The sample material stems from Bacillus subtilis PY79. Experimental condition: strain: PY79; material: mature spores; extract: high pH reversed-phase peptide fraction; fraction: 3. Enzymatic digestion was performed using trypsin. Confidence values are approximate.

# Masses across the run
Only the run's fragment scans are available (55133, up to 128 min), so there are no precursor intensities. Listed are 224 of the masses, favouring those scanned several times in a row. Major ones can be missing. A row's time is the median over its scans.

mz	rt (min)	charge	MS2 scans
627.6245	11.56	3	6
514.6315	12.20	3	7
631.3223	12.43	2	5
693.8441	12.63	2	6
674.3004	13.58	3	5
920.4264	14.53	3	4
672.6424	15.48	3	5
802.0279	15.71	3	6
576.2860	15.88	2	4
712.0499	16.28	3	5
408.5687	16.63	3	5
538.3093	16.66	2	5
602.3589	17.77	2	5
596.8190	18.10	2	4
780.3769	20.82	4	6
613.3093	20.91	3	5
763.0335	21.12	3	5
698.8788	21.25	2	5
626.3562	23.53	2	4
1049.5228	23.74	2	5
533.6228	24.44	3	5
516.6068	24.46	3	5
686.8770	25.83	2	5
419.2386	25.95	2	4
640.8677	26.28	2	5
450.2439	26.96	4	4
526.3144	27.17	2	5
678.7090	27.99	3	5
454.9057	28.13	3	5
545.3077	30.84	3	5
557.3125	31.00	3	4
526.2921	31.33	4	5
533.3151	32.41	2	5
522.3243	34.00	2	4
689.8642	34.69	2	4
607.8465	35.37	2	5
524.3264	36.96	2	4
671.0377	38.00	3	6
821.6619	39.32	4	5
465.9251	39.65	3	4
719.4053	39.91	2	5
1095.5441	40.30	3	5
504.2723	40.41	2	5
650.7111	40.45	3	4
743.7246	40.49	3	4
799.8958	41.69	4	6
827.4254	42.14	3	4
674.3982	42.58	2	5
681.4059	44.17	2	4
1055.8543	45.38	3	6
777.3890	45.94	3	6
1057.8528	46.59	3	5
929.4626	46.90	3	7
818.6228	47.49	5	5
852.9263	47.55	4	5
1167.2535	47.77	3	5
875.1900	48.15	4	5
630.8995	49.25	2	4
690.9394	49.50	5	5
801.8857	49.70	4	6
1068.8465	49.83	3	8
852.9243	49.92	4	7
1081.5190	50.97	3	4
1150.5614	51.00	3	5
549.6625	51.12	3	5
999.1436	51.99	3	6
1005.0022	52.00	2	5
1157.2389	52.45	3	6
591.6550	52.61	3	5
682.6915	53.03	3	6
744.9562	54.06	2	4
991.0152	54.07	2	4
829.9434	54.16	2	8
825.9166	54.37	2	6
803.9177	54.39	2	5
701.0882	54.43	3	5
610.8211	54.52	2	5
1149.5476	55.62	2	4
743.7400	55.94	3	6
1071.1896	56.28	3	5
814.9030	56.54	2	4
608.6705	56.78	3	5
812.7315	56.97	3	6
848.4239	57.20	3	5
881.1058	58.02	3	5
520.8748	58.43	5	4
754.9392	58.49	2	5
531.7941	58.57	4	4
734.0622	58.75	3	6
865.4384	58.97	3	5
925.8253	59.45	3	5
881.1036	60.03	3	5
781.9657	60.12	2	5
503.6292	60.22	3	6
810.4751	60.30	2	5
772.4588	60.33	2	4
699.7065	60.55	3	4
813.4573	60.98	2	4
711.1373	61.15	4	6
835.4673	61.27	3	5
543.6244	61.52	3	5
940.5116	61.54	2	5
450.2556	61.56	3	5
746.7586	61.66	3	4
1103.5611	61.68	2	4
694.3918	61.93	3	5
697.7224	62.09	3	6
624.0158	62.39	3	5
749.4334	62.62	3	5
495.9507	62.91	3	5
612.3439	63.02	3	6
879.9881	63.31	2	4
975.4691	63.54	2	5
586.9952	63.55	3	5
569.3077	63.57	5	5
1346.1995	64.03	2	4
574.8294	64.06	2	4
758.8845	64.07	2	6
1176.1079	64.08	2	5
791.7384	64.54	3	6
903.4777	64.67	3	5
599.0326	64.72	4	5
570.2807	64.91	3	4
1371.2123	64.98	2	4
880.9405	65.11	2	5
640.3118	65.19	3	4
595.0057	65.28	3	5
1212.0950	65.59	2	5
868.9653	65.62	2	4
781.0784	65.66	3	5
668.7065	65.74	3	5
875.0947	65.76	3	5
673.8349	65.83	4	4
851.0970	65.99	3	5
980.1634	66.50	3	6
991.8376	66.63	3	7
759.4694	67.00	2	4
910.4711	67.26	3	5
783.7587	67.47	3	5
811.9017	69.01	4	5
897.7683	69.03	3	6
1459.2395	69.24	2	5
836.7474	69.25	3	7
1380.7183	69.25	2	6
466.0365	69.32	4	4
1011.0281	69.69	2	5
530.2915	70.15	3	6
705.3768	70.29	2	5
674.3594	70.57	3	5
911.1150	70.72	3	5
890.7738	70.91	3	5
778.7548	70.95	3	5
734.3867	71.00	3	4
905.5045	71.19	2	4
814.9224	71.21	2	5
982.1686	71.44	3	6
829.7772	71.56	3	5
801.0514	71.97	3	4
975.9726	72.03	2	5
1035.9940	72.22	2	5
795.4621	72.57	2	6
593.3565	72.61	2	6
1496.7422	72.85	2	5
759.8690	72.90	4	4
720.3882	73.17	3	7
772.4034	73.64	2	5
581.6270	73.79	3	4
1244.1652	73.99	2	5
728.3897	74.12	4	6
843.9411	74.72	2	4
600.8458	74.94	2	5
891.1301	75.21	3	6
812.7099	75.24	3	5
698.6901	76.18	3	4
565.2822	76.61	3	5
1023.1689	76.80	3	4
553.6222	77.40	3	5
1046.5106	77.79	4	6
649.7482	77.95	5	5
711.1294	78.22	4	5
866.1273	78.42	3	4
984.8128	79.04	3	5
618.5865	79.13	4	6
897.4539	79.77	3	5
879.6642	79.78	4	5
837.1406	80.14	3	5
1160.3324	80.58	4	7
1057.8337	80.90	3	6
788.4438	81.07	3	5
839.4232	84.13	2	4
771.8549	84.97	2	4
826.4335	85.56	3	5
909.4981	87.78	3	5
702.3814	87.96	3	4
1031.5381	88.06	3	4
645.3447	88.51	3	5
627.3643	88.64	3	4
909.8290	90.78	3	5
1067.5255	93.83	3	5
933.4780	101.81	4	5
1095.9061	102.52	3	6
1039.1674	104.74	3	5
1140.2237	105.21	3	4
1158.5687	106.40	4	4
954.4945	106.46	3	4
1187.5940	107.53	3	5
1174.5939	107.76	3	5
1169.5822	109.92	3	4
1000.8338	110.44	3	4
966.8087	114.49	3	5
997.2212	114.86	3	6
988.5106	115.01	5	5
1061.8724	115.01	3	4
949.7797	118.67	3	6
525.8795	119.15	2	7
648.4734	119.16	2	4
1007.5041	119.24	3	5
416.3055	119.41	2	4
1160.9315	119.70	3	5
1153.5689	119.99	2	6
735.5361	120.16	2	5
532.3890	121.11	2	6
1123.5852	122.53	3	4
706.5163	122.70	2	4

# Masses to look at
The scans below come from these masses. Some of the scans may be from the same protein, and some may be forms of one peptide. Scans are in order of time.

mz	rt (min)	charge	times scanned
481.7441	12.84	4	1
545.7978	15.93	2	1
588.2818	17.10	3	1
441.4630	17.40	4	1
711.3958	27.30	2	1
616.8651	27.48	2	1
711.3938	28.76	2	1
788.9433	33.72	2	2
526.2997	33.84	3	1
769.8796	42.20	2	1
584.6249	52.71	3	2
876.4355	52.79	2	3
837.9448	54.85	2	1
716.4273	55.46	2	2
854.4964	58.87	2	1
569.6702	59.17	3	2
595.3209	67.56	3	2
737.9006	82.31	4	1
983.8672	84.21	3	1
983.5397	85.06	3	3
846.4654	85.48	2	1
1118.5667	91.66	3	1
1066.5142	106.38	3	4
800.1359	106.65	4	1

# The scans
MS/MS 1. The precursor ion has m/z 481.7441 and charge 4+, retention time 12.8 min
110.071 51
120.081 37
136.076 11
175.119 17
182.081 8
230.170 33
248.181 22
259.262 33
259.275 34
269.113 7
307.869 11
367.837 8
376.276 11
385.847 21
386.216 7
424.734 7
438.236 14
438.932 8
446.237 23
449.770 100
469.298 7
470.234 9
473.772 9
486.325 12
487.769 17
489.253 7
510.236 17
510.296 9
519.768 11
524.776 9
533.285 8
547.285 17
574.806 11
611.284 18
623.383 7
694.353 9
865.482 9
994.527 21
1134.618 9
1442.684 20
Ions assigned: 175.12 -> y_1 +R; 510.24 -> y_4 +SM(ox)T; 611.28 -> y_5 +T; 486.33 -> b_2 +QK(tmt); 623.38 -> b_3 +H; 865.48 -> b_5 +QN; 994.53 -> b_6 +E; 533.29 -> b_7²⁺ +A; 446.24 -> y_4-CH4SO; 547.29 -> y_5-CH4SO; 694.35 -> y_6-CH4SO; 469.30 -> b_2-NH3; 424.73 -> b_5-NH3²⁺; 489.25 -> b_6-NH3²⁺; 524.78 -> b_7-NH3²⁺; 574.81 -> b_8-H2O²⁺; 110.07 -> imm H; 120.08 -> imm F; 230.17 -> intact tag
Assignment: QK(tmt)HQNEATFTSM(ox)TR (very high)

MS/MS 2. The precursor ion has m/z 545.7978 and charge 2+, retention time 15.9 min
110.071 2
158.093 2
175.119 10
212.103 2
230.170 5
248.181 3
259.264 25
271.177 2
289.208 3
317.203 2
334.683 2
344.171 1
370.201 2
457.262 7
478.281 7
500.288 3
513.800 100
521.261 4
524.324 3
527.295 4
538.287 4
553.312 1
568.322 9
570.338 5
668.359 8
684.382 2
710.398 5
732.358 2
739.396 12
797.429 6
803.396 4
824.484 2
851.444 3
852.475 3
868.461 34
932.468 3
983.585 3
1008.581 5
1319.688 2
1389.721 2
Ions assigned: 175.12 -> y_1 +R; 570.34 -> y_5; 317.20 -> b_1 +(tmt)-S; 521.26 -> b_3 +GM(ox); 732.36 -> b_5 +PN; 803.40 -> b_6 +A; 158.09 -> y_1-NH3; 271.18 -> y_2-NH3; 553.31 -> y_5-NH3; 710.40 -> y_7-CH4SO; 457.26 -> b_3-CH4SO; 668.36 -> b_5-CH4SO; 739.40 -> b_6-CH4SO; 852.48 -> b_7-CH4SO; 289.21 -> a_1; 513.80 -> parent-CH4SO²⁺; 230.17 -> intact tag
Assignment: (tmt)-SGM(ox)PNAIR (high)

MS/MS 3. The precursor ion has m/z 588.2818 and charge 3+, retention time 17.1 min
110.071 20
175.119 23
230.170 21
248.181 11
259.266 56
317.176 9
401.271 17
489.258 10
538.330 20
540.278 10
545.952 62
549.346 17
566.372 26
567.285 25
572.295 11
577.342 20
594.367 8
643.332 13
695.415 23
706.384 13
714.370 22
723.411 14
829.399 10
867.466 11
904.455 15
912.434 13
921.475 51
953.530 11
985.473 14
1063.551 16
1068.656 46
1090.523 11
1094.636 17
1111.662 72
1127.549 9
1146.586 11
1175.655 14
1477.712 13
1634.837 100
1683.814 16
Ions assigned: 175.12 -> y_1 +R; 489.26 -> y_4 +WGA; 594.37 -> b_3 +(tmt)-RAH; 723.41 -> b_4 +E; 985.47 -> b_6 +M(ox)D; 1127.55 -> b_8 +AA; 572.30 -> y_5-CH4SO; 643.33 -> y_6-CH4SO; 714.37 -> y_7-CH4SO; 829.40 -> y_8-CH4SO; 577.34 -> b_3-NH3; 706.38 -> b_4-NH3; 921.48 -> b_6-CH4SO; 1063.55 -> b_8-CH4SO; 566.37 -> a_3; 695.42 -> a_4; 110.07 -> imm H; 230.17 -> intact tag
Assignment: (tmt)-RAHEM(ox)DAAM(ox)WGAR (very high)

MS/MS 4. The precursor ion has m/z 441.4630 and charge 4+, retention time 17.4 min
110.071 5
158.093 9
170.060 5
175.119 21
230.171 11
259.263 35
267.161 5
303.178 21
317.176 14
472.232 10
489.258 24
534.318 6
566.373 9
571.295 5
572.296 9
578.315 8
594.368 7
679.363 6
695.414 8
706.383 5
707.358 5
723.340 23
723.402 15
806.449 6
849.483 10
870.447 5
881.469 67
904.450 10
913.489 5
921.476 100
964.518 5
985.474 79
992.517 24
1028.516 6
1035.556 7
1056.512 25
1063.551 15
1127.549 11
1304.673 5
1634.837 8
Same neutral mass as scan 3, in a different charge state and at about the same time. The peaks in common include that scan's b_3, b_6, b_8, y_1 and y_4.
Ions assigned: 175.12 -> y_1 +R; 303.18 -> y_3 +GA; 489.26 -> y_4 +W; 594.37 -> b_3 +(tmt)-RAH; 870.45 -> b_5 +EM(ox); 985.47 -> b_6 +D; 1056.51 -> b_7 +A; 1127.55 -> b_8 +A; 158.09 -> y_1-NH3; 472.23 -> y_4-NH3; 572.30 -> y_5-CH4SO; 706.38 -> b_4-NH3; 806.45 -> b_5-CH4SO; 921.48 -> b_6-CH4SO; 992.52 -> b_7-CH4SO; 1063.55 -> b_8-CH4SO; 566.37 -> a_3; 1028.52 -> a_7; 110.07 -> imm H; 230.17 -> intact tag
Assignment: (tmt)-RAHEM(ox)DAAM(ox)WGAR (very high)

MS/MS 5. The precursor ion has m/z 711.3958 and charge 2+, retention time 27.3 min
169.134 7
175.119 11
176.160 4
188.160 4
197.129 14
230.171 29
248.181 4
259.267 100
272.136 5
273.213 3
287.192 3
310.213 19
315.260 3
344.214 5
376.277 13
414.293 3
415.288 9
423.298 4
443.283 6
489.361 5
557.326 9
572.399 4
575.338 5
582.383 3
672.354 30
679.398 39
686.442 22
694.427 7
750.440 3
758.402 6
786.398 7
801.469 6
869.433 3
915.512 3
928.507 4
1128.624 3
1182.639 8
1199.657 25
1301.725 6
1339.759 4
Ions assigned: 376.28 -> y_1 +K(tmt); 489.36 -> y_2 +I; 750.44 -> y_4 +NM(ox); 287.19 -> b_1 +(tmt)-G; 344.21 -> b_2 +G; 443.28 -> b_3 +V; 557.33 -> b_4 +N; 672.35 -> b_5 +D; 786.40 -> b_6 +N; 572.40 -> y_3-CH4SO; 686.44 -> y_4-CH4SO; 801.47 -> y_5-CH4SO; 915.51 -> y_6-CH4SO; 869.43 -> b_7-CH4SO; 415.29 -> a_3; 758.40 -> a_6; 679.40 -> parent-CH4SO²⁺; 230.17 -> intact tag
Assignment: (tmt)-GGVNDNM(ox)IK(tmt) (very high)

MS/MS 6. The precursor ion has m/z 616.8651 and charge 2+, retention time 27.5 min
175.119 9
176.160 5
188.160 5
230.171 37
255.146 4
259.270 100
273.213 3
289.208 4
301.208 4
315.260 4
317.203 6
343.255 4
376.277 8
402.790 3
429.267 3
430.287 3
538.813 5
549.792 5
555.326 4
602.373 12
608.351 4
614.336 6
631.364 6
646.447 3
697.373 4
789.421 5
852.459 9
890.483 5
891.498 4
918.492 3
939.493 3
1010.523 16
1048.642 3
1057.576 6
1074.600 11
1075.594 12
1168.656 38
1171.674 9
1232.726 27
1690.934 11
Ions assigned: 376.28 -> y_1 +K(tmt); 602.37 -> y_3 +PE; 890.48 -> y_6 +SSN; 343.26 -> b_1 +(tmt)-I; 430.29 -> b_2 +S; 631.36 -> b_4 +SN; 614.34 -> b_4-NH3; 315.26 -> a_1; 608.35 -> parent-NH3²⁺; 1232.73 -> parent; 230.17 -> intact tag
Assignment: (tmt)-ISSNPEK(tmt) (high)

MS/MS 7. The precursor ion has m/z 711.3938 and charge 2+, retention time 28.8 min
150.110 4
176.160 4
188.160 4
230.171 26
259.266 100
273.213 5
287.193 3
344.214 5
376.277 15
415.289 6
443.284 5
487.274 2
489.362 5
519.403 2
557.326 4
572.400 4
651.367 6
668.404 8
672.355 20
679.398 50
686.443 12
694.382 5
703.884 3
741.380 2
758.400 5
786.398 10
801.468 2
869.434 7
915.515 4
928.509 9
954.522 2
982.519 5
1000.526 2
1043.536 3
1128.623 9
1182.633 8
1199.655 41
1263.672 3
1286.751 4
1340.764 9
The same precursor as scan 5. Shared peaks include that scan's b_1, b_2, b_3, b_4, b_5, b_6, y_1 and y_2.
Ions assigned: 376.28 -> y_1 +K(tmt); 489.36 -> y_2 +I; 287.19 -> b_1 +(tmt)-G; 344.21 -> b_2 +G; 443.28 -> b_3 +V; 557.33 -> b_4 +N; 672.36 -> b_5 +D; 786.40 -> b_6 +N; 572.40 -> y_3-CH4SO; 686.44 -> y_4-CH4SO; 801.47 -> y_5-CH4SO; 915.52 -> y_6-CH4SO; 869.43 -> b_7-CH4SO; 982.52 -> b_8-CH4SO; 415.29 -> a_3; 758.40 -> a_6; 679.40 -> parent-CH4SO²⁺; 230.17 -> intact tag
Assignment: (tmt)-GGVNDNM(ox)IK(tmt) (very high)

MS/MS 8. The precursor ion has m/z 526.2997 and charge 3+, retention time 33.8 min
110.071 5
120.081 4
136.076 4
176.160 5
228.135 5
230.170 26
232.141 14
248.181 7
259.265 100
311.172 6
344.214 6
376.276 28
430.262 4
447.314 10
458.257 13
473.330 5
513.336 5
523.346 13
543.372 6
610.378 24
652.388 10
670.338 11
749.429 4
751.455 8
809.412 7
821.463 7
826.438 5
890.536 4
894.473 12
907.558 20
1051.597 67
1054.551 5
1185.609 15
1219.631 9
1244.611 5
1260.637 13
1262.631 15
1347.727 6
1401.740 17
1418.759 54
Ions assigned: 376.28 -> y_1 +K(tmt); 523.35 -> y_2 +F; 652.39 -> y_3 +E; 751.46 -> y_4 +V; 907.56 -> y_5 +R; 344.21 -> b_1 +(tmt)-N; 458.26 -> b_2 +N; 670.34 -> b_4 +PD; 826.44 -> b_5 +R; 1054.55 -> b_7 +VE; 890.54 -> y_5-NH3; 809.41 -> b_5-NH3; 430.26 -> a_2; 120.08 -> imm F; 230.17 -> intact tag
Assignment: (tmt)-NNPDRVEFK(tmt) (very high)

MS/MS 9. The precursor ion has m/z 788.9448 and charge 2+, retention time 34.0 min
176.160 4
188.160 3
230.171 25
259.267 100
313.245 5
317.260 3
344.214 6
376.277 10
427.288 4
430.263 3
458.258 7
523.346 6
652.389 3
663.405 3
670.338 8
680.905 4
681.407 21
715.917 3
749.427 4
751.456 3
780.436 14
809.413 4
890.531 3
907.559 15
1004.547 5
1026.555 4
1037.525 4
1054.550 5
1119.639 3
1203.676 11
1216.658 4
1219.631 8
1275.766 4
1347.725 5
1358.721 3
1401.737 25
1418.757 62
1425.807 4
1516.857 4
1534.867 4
Same neutral mass as scan 8, at another charge and at about the same time. Shared peaks include that scan's b_2, b_4, b_7, y_1, y_2, y_3, y_4 and y_5.
Ions assigned: 376.28 -> y_1 +K(tmt); 523.35 -> y_2 +F; 652.39 -> y_3 +E; 751.46 -> y_4 +V; 907.56 -> y_5 +R; 1119.64 -> y_7 +PD; 344.21 -> b_1 +(tmt)-N; 458.26 -> b_2 +N; 670.34 -> b_4 +PD; 1054.55 -> b_7 +RVE; 890.53 -> y_5-NH3; 1216.66 -> y_8-NH3; 809.41 -> b_5-NH3; 1037.53 -> b_7-NH3; 430.26 -> a_2; 1026.56 -> a_7; 780.44 -> parent-NH3²⁺; 230.17 -> intact tag
Assignment: (tmt)-NNPDRVEFK(tmt) (very high)

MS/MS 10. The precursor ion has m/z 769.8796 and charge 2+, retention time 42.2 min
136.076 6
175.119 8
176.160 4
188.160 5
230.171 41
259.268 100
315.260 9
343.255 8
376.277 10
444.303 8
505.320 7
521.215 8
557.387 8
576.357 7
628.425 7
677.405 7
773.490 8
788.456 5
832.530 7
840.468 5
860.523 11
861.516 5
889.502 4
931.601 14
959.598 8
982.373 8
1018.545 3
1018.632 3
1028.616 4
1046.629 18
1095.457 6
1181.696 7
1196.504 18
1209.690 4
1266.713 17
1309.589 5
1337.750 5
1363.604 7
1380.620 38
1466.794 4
Ions assigned: 175.12 -> y_1 +R; 521.22 -> y_4 +C(cam)GE; 982.37 -> y_8; 1095.46 -> y_9 +L; 1196.50 -> y_10 +T; 343.26 -> b_1 +(tmt)-I; 444.30 -> b_2 +T; 557.39 -> b_3 +L; 628.43 -> b_4 +A; 788.46 -> b_5 +C(cam); 889.50 -> b_6 +T; 1018.55 -> b_7 +E; 315.26 -> a_1; 230.17 -> intact tag
Assignment: (tmt)-ITLAC(cam)TEC(cam)GER (very high)

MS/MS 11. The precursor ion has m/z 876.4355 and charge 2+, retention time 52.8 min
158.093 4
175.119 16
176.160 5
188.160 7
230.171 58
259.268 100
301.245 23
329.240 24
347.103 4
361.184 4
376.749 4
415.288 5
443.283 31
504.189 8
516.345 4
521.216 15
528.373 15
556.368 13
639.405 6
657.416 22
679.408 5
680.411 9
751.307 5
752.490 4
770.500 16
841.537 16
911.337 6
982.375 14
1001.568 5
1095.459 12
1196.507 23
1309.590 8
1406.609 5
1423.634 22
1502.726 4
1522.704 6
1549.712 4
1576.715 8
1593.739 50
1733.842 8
Against scan 10, the neutral mass is about 213.11 Da heavier. Recurring here: that scan's y_1, y_4, y_8, y_9 and y_10. Shifted by that mass: that scan's b_1 to 556.37 (b_3 here), b_2 to 657.42 (b_4 here), b_3 to 770.50 (b_5 here), b_4 to 841.54 (b_6 here), b_5 to 1001.57 (b_7 here).
Ions assigned: 175.12 -> y_1 +R; 361.18 -> y_3 +GE; 521.22 -> y_4 +C(cam); 751.31 -> y_6 +TE; 911.34 -> y_7 +C(cam); 982.38 -> y_8 +A; 1095.46 -> y_9 +L; 1196.51 -> y_10 +T; 1309.59 -> y_11 +I; 1423.63 -> y_12 +N; 329.24 -> b_1 +(tmt)-V; 443.28 -> b_2 +N; 556.37 -> b_3 +I; 657.42 -> b_4 +T; 770.50 -> b_5 +L; 841.54 -> b_6 +A; 1001.57 -> b_7 +C(cam); 158.09 -> y_1-NH3; 504.19 -> y_4-NH3; 1406.61 -> y_12-NH3; 639.41 -> b_4-H2O; 752.49 -> b_5-H2O; 301.25 -> a_1; 415.29 -> a_2; 528.37 -> a_3; 347.10 -> internal EC(cam)G; 230.17 -> intact tag
Assignment: (tmt)-VNITLAC(cam)TEC(cam)GER (very high)

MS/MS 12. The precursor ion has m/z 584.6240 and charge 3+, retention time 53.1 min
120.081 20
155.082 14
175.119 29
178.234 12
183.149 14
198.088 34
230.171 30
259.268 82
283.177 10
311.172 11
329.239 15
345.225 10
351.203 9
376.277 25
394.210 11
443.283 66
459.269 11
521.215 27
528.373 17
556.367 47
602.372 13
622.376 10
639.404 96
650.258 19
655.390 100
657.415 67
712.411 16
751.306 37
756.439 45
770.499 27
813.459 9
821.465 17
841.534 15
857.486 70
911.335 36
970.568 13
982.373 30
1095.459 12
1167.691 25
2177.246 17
The same neutral mass as scan 11, in a different charge state and at about the same time. The peaks in common include scan 11's b_5, b_6, y_1, y_4, y_6, y_7, y_8 and y_9.
Ions assigned: 175.12 -> y_1 +R; 521.22 -> y_4 +C(cam)GE; 650.26 -> y_5 +E; 751.31 -> y_6 +T; 911.34 -> y_7 +C(cam); 982.37 -> y_8 +A; 1095.46 -> y_9 +L; 329.24 -> b_1 +(tmt)-V; 443.28 -> b_2 +N; 556.37 -> b_3 +I; 657.42 -> b_4 +T; 770.50 -> b_5 +L; 841.53 -> b_6 +A; 639.40 -> b_4-H2O; 528.37 -> a_3; 230.17 -> intact tag
Assignment: (tmt)-VNITLAC(cam)TEC(cam)GER (very high)

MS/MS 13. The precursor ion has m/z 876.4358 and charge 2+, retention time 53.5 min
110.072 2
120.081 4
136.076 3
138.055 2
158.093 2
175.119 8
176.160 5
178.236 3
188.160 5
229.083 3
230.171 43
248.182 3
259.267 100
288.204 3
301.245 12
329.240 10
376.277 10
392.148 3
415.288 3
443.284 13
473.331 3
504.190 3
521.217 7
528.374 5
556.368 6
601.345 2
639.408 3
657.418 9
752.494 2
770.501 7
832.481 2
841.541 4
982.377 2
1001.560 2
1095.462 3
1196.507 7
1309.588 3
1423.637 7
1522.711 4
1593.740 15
Same precursor as scan 11. The peaks in common include scan 11's b_6, y_1, y_4, y_8, y_9, y_10, y_11 and y_12.
Ions assigned: 175.12 -> y_1 +R; 521.22 -> y_4 +C(cam)GE; 982.38 -> y_8; 1095.46 -> y_9 +L; 1196.51 -> y_10 +T; 1309.59 -> y_11 +I; 1423.64 -> y_12 +N; 329.24 -> b_1 +(tmt)-V; 443.28 -> b_2 +N; 556.37 -> b_3 +I; 657.42 -> b_4 +T; 770.50 -> b_5 +L; 841.54 -> b_6 +A; 158.09 -> y_1-NH3; 504.19 -> y_4-NH3; 639.41 -> b_4-H2O; 752.49 -> b_5-H2O; 301.25 -> a_1; 415.29 -> a_2; 528.37 -> a_3; 230.17 -> intact tag
Assignment: (tmt)-VNITLAC(cam)TEC(cam)GER (very high)

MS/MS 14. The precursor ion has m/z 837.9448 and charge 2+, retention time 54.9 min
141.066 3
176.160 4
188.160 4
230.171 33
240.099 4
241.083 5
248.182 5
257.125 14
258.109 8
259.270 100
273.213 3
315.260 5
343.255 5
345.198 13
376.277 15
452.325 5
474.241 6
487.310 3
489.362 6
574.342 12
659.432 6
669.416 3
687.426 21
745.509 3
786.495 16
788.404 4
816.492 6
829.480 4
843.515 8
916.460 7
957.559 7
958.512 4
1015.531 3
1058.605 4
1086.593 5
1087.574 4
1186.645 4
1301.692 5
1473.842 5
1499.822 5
Ions assigned: 343.26 -> b_1 +(tmt)-I; 487.31 -> b_3 +GS; 574.34 -> b_4 +S; 687.43 -> b_5 +L; 786.50 -> b_6 +V; 843.52 -> b_7 +G; 957.56 -> b_8 +N; 1086.59 -> b_9 +E; 1301.69 -> b_12 +TGG; 257.13 -> y_2-H2O; 258.11 -> y_2-NH3; 669.42 -> b_5-H2O; 315.26 -> a_1; 659.43 -> a_5; 1058.61 -> a_9; 230.17 -> intact tag
Assignment: (tmt)-IGSSLVGNETGGVQQ (very high)

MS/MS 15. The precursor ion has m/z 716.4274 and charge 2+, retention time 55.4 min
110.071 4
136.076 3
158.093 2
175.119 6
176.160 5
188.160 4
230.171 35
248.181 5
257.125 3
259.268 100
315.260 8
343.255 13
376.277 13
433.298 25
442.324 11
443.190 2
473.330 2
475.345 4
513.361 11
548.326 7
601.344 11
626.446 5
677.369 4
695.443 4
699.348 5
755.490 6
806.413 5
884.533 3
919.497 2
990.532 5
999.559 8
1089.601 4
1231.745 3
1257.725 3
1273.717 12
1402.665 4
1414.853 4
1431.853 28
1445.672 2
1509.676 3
Ions assigned: 376.28 -> y_1 +K(tmt); 433.30 -> y_2 +G; 548.33 -> y_3 +D; 677.37 -> y_4 +E; 806.41 -> y_5 +E; 919.50 -> y_6 +I; 990.53 -> y_7 +A; 1089.60 -> y_8 +V; 343.26 -> b_1 +(tmt)-L; 442.32 -> b_2 +V; 513.36 -> b_3 +A; 626.45 -> b_4 +I; 755.49 -> b_5 +E; 884.53 -> b_6 +E; 999.56 -> b_7 +D; 315.26 -> a_1; 1431.85 -> parent; 230.17 -> intact tag
Assignment: (tmt)-LVAIEEDGK(tmt) (very high)

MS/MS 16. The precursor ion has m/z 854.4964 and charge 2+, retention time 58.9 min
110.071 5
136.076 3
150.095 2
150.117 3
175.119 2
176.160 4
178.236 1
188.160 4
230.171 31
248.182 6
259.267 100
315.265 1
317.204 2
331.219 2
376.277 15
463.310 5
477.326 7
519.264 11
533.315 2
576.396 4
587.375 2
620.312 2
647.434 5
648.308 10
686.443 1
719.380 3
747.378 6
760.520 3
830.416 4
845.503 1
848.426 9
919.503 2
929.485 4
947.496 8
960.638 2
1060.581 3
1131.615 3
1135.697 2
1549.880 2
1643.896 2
Ions assigned: 376.28 -> y_1 +K(tmt); 477.33 -> y_2 +T; 576.40 -> y_3 +V; 647.43 -> y_4 +A; 760.52 -> y_5 +I; 960.64 -> y_7 +TV; 317.20 -> b_1 +(tmt)-S; 519.26 -> b_3 +SD; 648.31 -> b_4 +E; 747.38 -> b_5 +V; 848.43 -> b_6 +T; 947.50 -> b_7 +V; 1060.58 -> b_8 +I; 1131.62 -> b_9 +A; 830.42 -> b_6-H2O; 929.49 -> b_7-H2O; 620.31 -> a_4; 719.38 -> a_5; 919.50 -> a_7; 230.17 -> intact tag
Assignment: (tmt)-SSDEVTVIAVTK(tmt) via the M+1 peak (very high)

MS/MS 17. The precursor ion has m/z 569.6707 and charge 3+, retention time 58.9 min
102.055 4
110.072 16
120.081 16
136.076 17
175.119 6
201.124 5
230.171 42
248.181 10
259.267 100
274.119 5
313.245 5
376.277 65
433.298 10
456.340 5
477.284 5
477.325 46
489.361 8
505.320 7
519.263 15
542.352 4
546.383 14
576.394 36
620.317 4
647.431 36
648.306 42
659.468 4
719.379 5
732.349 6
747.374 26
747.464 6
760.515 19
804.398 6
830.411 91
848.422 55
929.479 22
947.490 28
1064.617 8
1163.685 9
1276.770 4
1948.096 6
Ions assigned: 376.28 -> y_1 +K(tmt); 477.33 -> y_2 +T; 576.39 -> y_3 +V; 647.43 -> y_4 +A; 760.52 -> y_5 +I; 519.26 -> b_3 +(tmt)-SSD; 648.31 -> b_4 +E; 747.37 -> b_5 +V; 848.42 -> b_6 +T; 947.49 -> b_7 +V; 830.41 -> b_6-H2O; 929.48 -> b_7-H2O; 719.38 -> a_5; 201.12 -> internal VT; 102.06 -> imm E; 230.17 -> intact tag
Assignment: (tmt)-SSDEVTVIAVTK(tmt) (very high)

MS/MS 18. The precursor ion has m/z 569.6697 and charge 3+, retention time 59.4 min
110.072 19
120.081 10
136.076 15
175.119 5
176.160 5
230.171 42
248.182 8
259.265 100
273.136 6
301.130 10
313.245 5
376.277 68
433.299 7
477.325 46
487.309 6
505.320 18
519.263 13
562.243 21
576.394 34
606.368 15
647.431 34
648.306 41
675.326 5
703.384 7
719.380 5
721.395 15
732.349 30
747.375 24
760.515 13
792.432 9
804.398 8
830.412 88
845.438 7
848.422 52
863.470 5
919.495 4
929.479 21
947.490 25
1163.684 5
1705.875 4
Same precursor as scan 17. The peaks in common include scan 17's b_5, b_6, b_7, y_1, y_2, y_3, y_4 and y_5.
Ions assigned: 376.28 -> y_1 +K(tmt); 477.33 -> y_2 +T; 576.39 -> y_3 +V; 647.43 -> y_4 +A; 760.52 -> y_5 +I; 519.26 -> b_3 +(tmt)-SSD; 648.31 -> b_4 +E; 747.38 -> b_5 +V; 848.42 -> b_6 +T; 947.49 -> b_7 +V; 830.41 -> b_6-H2O; 929.48 -> b_7-H2O; 719.38 -> a_5; 919.50 -> a_7; 230.17 -> intact tag
Assignment: (tmt)-SSDEVTVIAVTK(tmt) (very high)

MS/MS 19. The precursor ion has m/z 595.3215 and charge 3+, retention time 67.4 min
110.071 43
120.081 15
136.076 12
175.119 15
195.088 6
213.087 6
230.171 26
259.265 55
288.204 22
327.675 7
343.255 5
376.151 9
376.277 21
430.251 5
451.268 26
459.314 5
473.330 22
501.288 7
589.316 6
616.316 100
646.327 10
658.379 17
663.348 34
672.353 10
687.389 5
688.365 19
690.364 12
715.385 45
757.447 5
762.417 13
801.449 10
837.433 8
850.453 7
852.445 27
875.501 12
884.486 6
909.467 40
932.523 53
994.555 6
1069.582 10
Ions assigned: 175.12 -> y_1 +R; 288.20 -> y_2 +L; 451.27 -> y_3 +Y; 663.35 -> y_5 +PD; 762.42 -> y_6 +V; 875.50 -> y_7 +L; 932.52 -> y_8 +G; 1069.58 -> y_9 +H; 430.25 -> b_2 +(tmt)-EA; 501.29 -> b_3 +A; 616.32 -> b_4 +D; 715.39 -> b_5 +V; 852.45 -> b_6 +H; 909.47 -> b_7 +G; 646.33 -> y_5-NH3; 687.39 -> a_5; 589.32 -> parent-H2O³⁺; 195.09 -> internal HG; 213.09 -> internal PD; 376.15 -> internal PDY; 110.07 -> imm H; 136.08 -> imm Y; 230.17 -> intact tag
Assignment: (tmt)-EAADVHGLVPDYLR (very high)
Probably mixed in: (tmt)-SGNTTFM(ox)IGVEDIR (3+, m/z 595.64): 688.37 -> y_6; 690.36 -> b_5; 801.45 -> y_7; 837.43 -> b_6

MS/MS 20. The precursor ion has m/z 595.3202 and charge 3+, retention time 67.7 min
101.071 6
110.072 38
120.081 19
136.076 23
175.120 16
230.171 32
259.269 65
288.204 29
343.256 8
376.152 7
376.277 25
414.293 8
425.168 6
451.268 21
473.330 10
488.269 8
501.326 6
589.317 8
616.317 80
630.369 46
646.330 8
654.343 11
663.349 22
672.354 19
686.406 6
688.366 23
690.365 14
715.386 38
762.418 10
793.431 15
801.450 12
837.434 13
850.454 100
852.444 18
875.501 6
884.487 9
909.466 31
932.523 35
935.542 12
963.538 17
The same precursor as scan 19 and at about the same time. Shared peaks include that scan's b_7, y_1, y_2, y_3, y_5, y_6, y_7 and y_8.
Ions assigned: 175.12 -> y_1 +R; 288.20 -> y_2 +L; 451.27 -> y_3 +Y; 663.35 -> y_5 +PD; 762.42 -> y_6 +V; 875.50 -> y_7 +L; 932.52 -> y_8 +G; 616.32 -> b_4; 715.39 -> b_5 +V; 852.44 -> b_6 +H; 909.47 -> b_7 +G; 589.32 -> parent-H2O³⁺; 376.15 -> internal PDY; 110.07 -> imm H; 136.08 -> imm Y; 230.17 -> intact tag
Assignment: (tmt)-EAADVHGLVPDYLR (very high)

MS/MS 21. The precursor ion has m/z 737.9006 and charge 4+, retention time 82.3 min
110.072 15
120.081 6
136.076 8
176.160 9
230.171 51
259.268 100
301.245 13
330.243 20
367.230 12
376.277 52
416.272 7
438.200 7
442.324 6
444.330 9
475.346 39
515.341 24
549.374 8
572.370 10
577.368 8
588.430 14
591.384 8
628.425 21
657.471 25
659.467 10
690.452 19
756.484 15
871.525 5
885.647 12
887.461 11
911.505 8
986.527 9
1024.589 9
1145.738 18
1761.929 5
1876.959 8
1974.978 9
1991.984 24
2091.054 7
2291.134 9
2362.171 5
Ions assigned: 376.28 -> y_1 +K(tmt); 475.35 -> y_2 +V; 588.43 -> y_3 +L; 659.47 -> y_4 +A; 416.27 -> b_2 +(tmt)-VS; 515.34 -> b_3 +V; 628.43 -> b_4 +L; 756.48 -> b_5 +Q; 1761.93 -> b_11; 301.25 -> a_1; 230.17 -> intact tag
Assignment: (tmt)-VSVLQN(deam)C(cam)EEDK(tmt)NDVAEALVK(tmt) (moderate); or (tmt)-VSVLQNC(cam)EEDK(tmt)N(deam)DVAEALVK(tmt) (very low)

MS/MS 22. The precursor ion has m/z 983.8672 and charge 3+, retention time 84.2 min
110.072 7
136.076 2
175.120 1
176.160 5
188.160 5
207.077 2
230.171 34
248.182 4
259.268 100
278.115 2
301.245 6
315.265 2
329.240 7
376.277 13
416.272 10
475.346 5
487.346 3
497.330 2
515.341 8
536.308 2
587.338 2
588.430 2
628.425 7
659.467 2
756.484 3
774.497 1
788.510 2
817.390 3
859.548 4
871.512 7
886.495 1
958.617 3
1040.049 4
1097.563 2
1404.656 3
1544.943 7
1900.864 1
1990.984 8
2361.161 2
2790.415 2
Ions assigned: 376.28 -> y_1 +K(tmt); 475.35 -> y_2 +V; 588.43 -> y_3 +L; 659.47 -> y_4 +A; 788.51 -> y_5 +E; 859.55 -> y_6 +A; 958.62 -> y_7 +V; 1544.94 -> y_10 +K(tmt)ND; 329.24 -> b_1 +(tmt)-V; 416.27 -> b_2 +S; 515.34 -> b_3 +V; 628.43 -> b_4 +L; 756.48 -> b_5 +Q; 871.51 -> b_6 +N(deam); 1404.66 -> b_10; 1990.98 -> b_13 +K(tmt)ND; 2361.16 -> b_17; 886.50 -> y_12-NH3²⁺; 497.33 -> b_3-H2O; 301.25 -> a_1; 487.35 -> a_3; 587.34 -> internal DK(tmt)N; 230.17 -> intact tag
Assignment: (tmt)-VSVLQN(deam)C(cam)EEDK(tmt)NDVAEALVK(tmt) via the M+1 peak (high)

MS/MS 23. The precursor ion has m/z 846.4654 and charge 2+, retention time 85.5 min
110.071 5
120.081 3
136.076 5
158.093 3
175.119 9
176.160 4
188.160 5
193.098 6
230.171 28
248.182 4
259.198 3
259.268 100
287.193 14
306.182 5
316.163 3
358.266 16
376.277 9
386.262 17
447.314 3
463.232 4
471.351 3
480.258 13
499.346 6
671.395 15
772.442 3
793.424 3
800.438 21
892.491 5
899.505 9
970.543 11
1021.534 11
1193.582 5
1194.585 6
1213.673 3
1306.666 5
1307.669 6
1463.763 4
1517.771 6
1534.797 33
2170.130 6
Ions assigned: 175.12 -> y_1 +R; 480.26 -> y_4 +FGT; 793.42 -> y_7 +ALE; 892.49 -> y_8 +V; 1021.53 -> y_9 +E; 1193.58 -> y_11 +GD; 1306.67 -> y_12 +I; 287.19 -> b_1 +(tmt)-G; 386.26 -> b_2 +V; 499.35 -> b_3 +I; 671.40 -> b_5 +GD; 800.44 -> b_6 +E; 899.51 -> b_7 +V; 970.54 -> b_8 +A; 158.09 -> y_1-NH3; 316.16 -> y_3-NH3; 463.23 -> y_4-NH3; 259.20 -> a_1; 358.27 -> a_2; 471.35 -> a_3; 772.44 -> a_6; 120.08 -> imm F; 230.17 -> intact tag; 1194.59 -> y_11 isotope; 1307.67 -> y_12 isotope
Assignment: (tmt)-GVIGDEVALEFGTR (very high)

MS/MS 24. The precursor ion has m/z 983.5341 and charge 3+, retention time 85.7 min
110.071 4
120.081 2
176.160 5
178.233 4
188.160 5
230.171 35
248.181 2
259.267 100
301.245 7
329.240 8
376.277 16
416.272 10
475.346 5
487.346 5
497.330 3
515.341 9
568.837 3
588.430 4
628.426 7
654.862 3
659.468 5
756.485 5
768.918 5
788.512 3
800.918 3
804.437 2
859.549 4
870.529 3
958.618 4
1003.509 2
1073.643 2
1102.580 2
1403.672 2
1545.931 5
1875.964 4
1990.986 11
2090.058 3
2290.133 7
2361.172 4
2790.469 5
Ions assigned: 376.28 -> y_1 +K(tmt); 475.35 -> y_2 +V; 588.43 -> y_3 +L; 659.47 -> y_4 +A; 788.51 -> y_5 +E; 859.55 -> y_6 +A; 958.62 -> y_7 +V; 1073.64 -> y_8 +D; 1545.93 -> y_10 +K(tmt)N(deam); 329.24 -> b_1 +(tmt)-V; 416.27 -> b_2 +S; 515.34 -> b_3 +V; 628.43 -> b_4 +L; 756.49 -> b_5 +Q; 870.53 -> b_6 +N; 1403.67 -> b_10; 1875.96 -> b_12 +K(tmt)N(deam); 1990.99 -> b_13 +D; 2090.06 -> b_14 +V; 2290.13 -> b_16 +AE; 2361.17 -> b_17 +A; 497.33 -> b_3-H2O; 301.25 -> a_1; 487.35 -> a_3; 230.17 -> intact tag
Assignment: (tmt)-VSVLQNC(cam)EEDK(tmt)N(deam)DVAEALVK(tmt) (very high)

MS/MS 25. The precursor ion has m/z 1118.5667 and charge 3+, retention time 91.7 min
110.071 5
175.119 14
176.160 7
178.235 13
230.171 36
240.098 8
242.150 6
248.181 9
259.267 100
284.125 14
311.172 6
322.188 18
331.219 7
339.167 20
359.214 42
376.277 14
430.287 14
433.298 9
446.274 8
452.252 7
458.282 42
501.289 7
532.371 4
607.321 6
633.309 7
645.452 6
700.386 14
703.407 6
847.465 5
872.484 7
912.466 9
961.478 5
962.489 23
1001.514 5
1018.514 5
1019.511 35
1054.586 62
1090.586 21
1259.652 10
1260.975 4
Ions assigned: none made
Assignment: no confident match

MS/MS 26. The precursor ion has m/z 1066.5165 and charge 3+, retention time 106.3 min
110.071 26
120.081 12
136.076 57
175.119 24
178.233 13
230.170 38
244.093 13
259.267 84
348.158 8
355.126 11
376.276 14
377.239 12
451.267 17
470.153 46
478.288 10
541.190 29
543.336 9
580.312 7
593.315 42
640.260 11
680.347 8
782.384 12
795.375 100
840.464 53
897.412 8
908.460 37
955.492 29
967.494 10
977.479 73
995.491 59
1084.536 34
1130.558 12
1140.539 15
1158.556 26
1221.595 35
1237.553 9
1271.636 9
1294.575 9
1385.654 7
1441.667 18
Ions assigned: 175.12 -> y_1 +R; 451.27 -> y_3 +YL; 580.31 -> y_4 +E; 840.46 -> y_6 +FI; 955.49 -> y_7 +D; 1084.54 -> y_8 +E; 1221.60 -> y_9 +H; 1441.67 -> y_11 +GY; 377.24 -> b_1 +(tmt)-F; 478.29 -> b_2 +T; 593.32 -> b_3 +D; 680.35 -> b_4 +S; 795.38 -> b_5 +D; 908.46 -> b_6 +L; 995.49 -> b_7 +S; 1158.56 -> b_8 +Y; 1271.64 -> b_9 +L; 977.48 -> b_7-H2O; 1140.54 -> b_8-H2O; 967.49 -> a_7; 1130.56 -> a_8; 244.09 -> internal QD; 110.07 -> imm H; 120.08 -> imm F; 136.08 -> imm Y; 230.17 -> intact tag
Assignment: (tmt)-FTDSDLSYLQDELGYHEDFIEYLR (high)

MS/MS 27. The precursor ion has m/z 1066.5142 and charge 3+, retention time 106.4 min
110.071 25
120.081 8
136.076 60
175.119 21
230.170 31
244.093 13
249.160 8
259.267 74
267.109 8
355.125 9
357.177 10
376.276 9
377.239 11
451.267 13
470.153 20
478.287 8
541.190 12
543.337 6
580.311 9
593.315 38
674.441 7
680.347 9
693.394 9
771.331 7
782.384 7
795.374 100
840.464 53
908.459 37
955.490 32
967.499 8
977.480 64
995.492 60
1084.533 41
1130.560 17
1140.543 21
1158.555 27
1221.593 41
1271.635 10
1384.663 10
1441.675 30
The same precursor as scan 26 and at about the same time. Recurring here: scan 26's y_1, y_3, y_4, y_6, y_7, y_8, y_9 and y_11.
Ions assigned: 175.12 -> y_1 +R; 451.27 -> y_3 +YL; 580.31 -> y_4 +E; 693.39 -> y_5 +I; 840.46 -> y_6 +F; 955.49 -> y_7 +D; 1084.53 -> y_8 +E; 1221.59 -> y_9 +H; 1384.66 -> y_10 +Y; 1441.68 -> y_11 +G; 377.24 -> b_1 +(tmt)-F; 478.29 -> b_2 +T; 593.32 -> b_3 +D; 680.35 -> b_4 +S; 795.37 -> b_5 +D; 908.46 -> b_6 +L; 995.49 -> b_7 +S; 1158.56 -> b_8 +Y; 1271.64 -> b_9 +L; 977.48 -> b_7-H2O; 1140.54 -> b_8-H2O; 967.50 -> a_7; 1130.56 -> a_8; 244.09 -> internal QD; 267.11 -> internal HE; 357.18 -> internal LQD; 110.07 -> imm H; 120.08 -> imm F; 136.08 -> imm Y; 230.17 -> intact tag
Assignment: (tmt)-FTDSDLSYLQDELGYHEDFIEYLR (very high)

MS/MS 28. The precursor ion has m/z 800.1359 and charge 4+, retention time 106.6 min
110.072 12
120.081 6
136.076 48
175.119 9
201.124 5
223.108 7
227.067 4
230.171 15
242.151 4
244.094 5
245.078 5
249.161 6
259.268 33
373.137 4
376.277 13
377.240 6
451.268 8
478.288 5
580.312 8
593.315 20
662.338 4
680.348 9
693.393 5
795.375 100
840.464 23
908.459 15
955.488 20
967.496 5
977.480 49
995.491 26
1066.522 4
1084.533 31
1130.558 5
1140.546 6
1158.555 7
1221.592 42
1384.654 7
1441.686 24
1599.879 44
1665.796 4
Same neutral mass as scan 27, in a different charge state and at about the same time. The peaks in common include that scan's y_4, y_5, y_6, y_7, y_8, y_9, y_10 and y_11.
Ions assigned: 175.12 -> y_1 +R; 451.27 -> y_3 +YL; 580.31 -> y_4 +E; 693.39 -> y_5 +I; 840.46 -> y_6 +F; 955.49 -> y_7 +D; 1084.53 -> y_8 +E; 1221.59 -> y_9 +H; 1384.65 -> y_10 +Y; 1441.69 -> y_11 +G; 377.24 -> b_1 +(tmt)-F; 478.29 -> b_2 +T; 593.32 -> b_3 +D; 680.35 -> b_4 +S; 795.38 -> b_5 +D; 908.46 -> b_6 +L; 995.49 -> b_7 +S; 1158.56 -> b_8 +Y; 1066.52 -> y_8-H2O; 1665.80 -> y_13-H2O; 662.34 -> b_4-H2O; 977.48 -> b_7-H2O; 1140.55 -> b_8-H2O; 967.50 -> a_7; 1130.56 -> a_8; 201.12 -> internal LS; 227.07 -> internal DE-H2O; 242.15 -> internal LQ; 244.09 -> internal QD; 245.08 -> internal DE; 373.14 -> internal QDE; 110.07 -> imm H; 120.08 -> imm F; 136.08 -> imm Y; 230.17 -> intact tag
Assignment: (tmt)-FTDSDLSYLQDELGYHEDFIEYLR (very high)

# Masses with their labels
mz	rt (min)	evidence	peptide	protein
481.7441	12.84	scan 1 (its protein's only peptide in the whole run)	QK(tmt)HQNEATFTSM(ox)TR	ypqA (rests on one peptide)
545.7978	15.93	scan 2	(tmt)-SGM(ox)PNAIR	pncB
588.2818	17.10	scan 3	(tmt)-RAHEM(ox)DAAM(ox)WGAR	pncB
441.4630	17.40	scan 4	(tmt)-RAHEM(ox)DAAM(ox)WGAR	pncB
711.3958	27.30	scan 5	(tmt)-GGVNDNM(ox)IK(tmt)	yqeI
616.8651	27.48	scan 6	(tmt)-ISSNPEK(tmt)	pncB
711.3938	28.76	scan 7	(tmt)-GGVNDNM(ox)IK(tmt)	yqeI
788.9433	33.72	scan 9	(tmt)-NNPDRVEFK(tmt)	rpmGA
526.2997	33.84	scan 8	(tmt)-NNPDRVEFK(tmt)	rpmGA
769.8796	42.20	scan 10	(tmt)-ITLAC(cam)TEC(cam)GER	rpmGA
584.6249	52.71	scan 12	(tmt)-VNITLAC(cam)TEC(cam)GER	rpmGA
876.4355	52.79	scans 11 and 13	(tmt)-VNITLAC(cam)TEC(cam)GER	rpmGA
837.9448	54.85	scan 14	(tmt)-IGSSLVGNETGGVQQ	ylmE
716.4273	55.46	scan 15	(tmt)-LVAIEEDGK(tmt)	pncB
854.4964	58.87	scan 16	(tmt)-SSDEVTVIAVTK(tmt) via the M+1 peak	ylmE
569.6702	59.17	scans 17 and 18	(tmt)-SSDEVTVIAVTK(tmt)	ylmE
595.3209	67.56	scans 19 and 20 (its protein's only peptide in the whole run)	(tmt)-EAADVHGLVPDYLR	tsaB (rests on one peptide)
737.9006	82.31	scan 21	(tmt)-VSVLQN(deam)C(cam)EEDK(tmt)NDVAEALVK(tmt) (uncertain)	yqeI
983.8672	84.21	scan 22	(tmt)-VSVLQN(deam)C(cam)EEDK(tmt)NDVAEALVK(tmt) via the M+1 peak	yqeI
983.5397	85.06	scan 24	(tmt)-VSVLQNC(cam)EEDK(tmt)N(deam)DVAEALVK(tmt)	yqeI
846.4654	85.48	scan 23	(tmt)-GVIGDEVALEFGTR	pncB
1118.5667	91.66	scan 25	unknown	-
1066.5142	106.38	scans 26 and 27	(tmt)-FTDSDLSYLQDELGYHEDFIEYLR	pncB
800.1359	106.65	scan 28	(tmt)-FTDSDLSYLQDELGYHEDFIEYLR	pncB

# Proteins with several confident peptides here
- Scans 2, 3, 4, 6, 15, 23, 26, 27 and 28: 6 peptides of Nicotinate phosphoribosyltransferase (pncB, O32090). These scans cover residues 69-92, 151-177, 241-248, 335-343 and 350-356 of its 490 residues.
- Scans 5, 7, 21, 22 and 24: 2 peptides of Probable RNA-binding protein YqeI (yqeI, P54454). These scans cover residues 26-34 and 48-67 of its 96 residues.
- Scans 8, 9, 10, 11, 12 and 13: 3 peptides of Large ribosomal subunit protein bL33A (rpmGA, P56849). These scans cover residues 3-15 and 25-33 of its 49 residues.
- Scans 14, 16, 17 and 18: 2 peptides of Pyridoxal phosphate homeostasis protein (ylmE, O31727). These scans cover residues 24-35 and 216-230 of its 230 residues.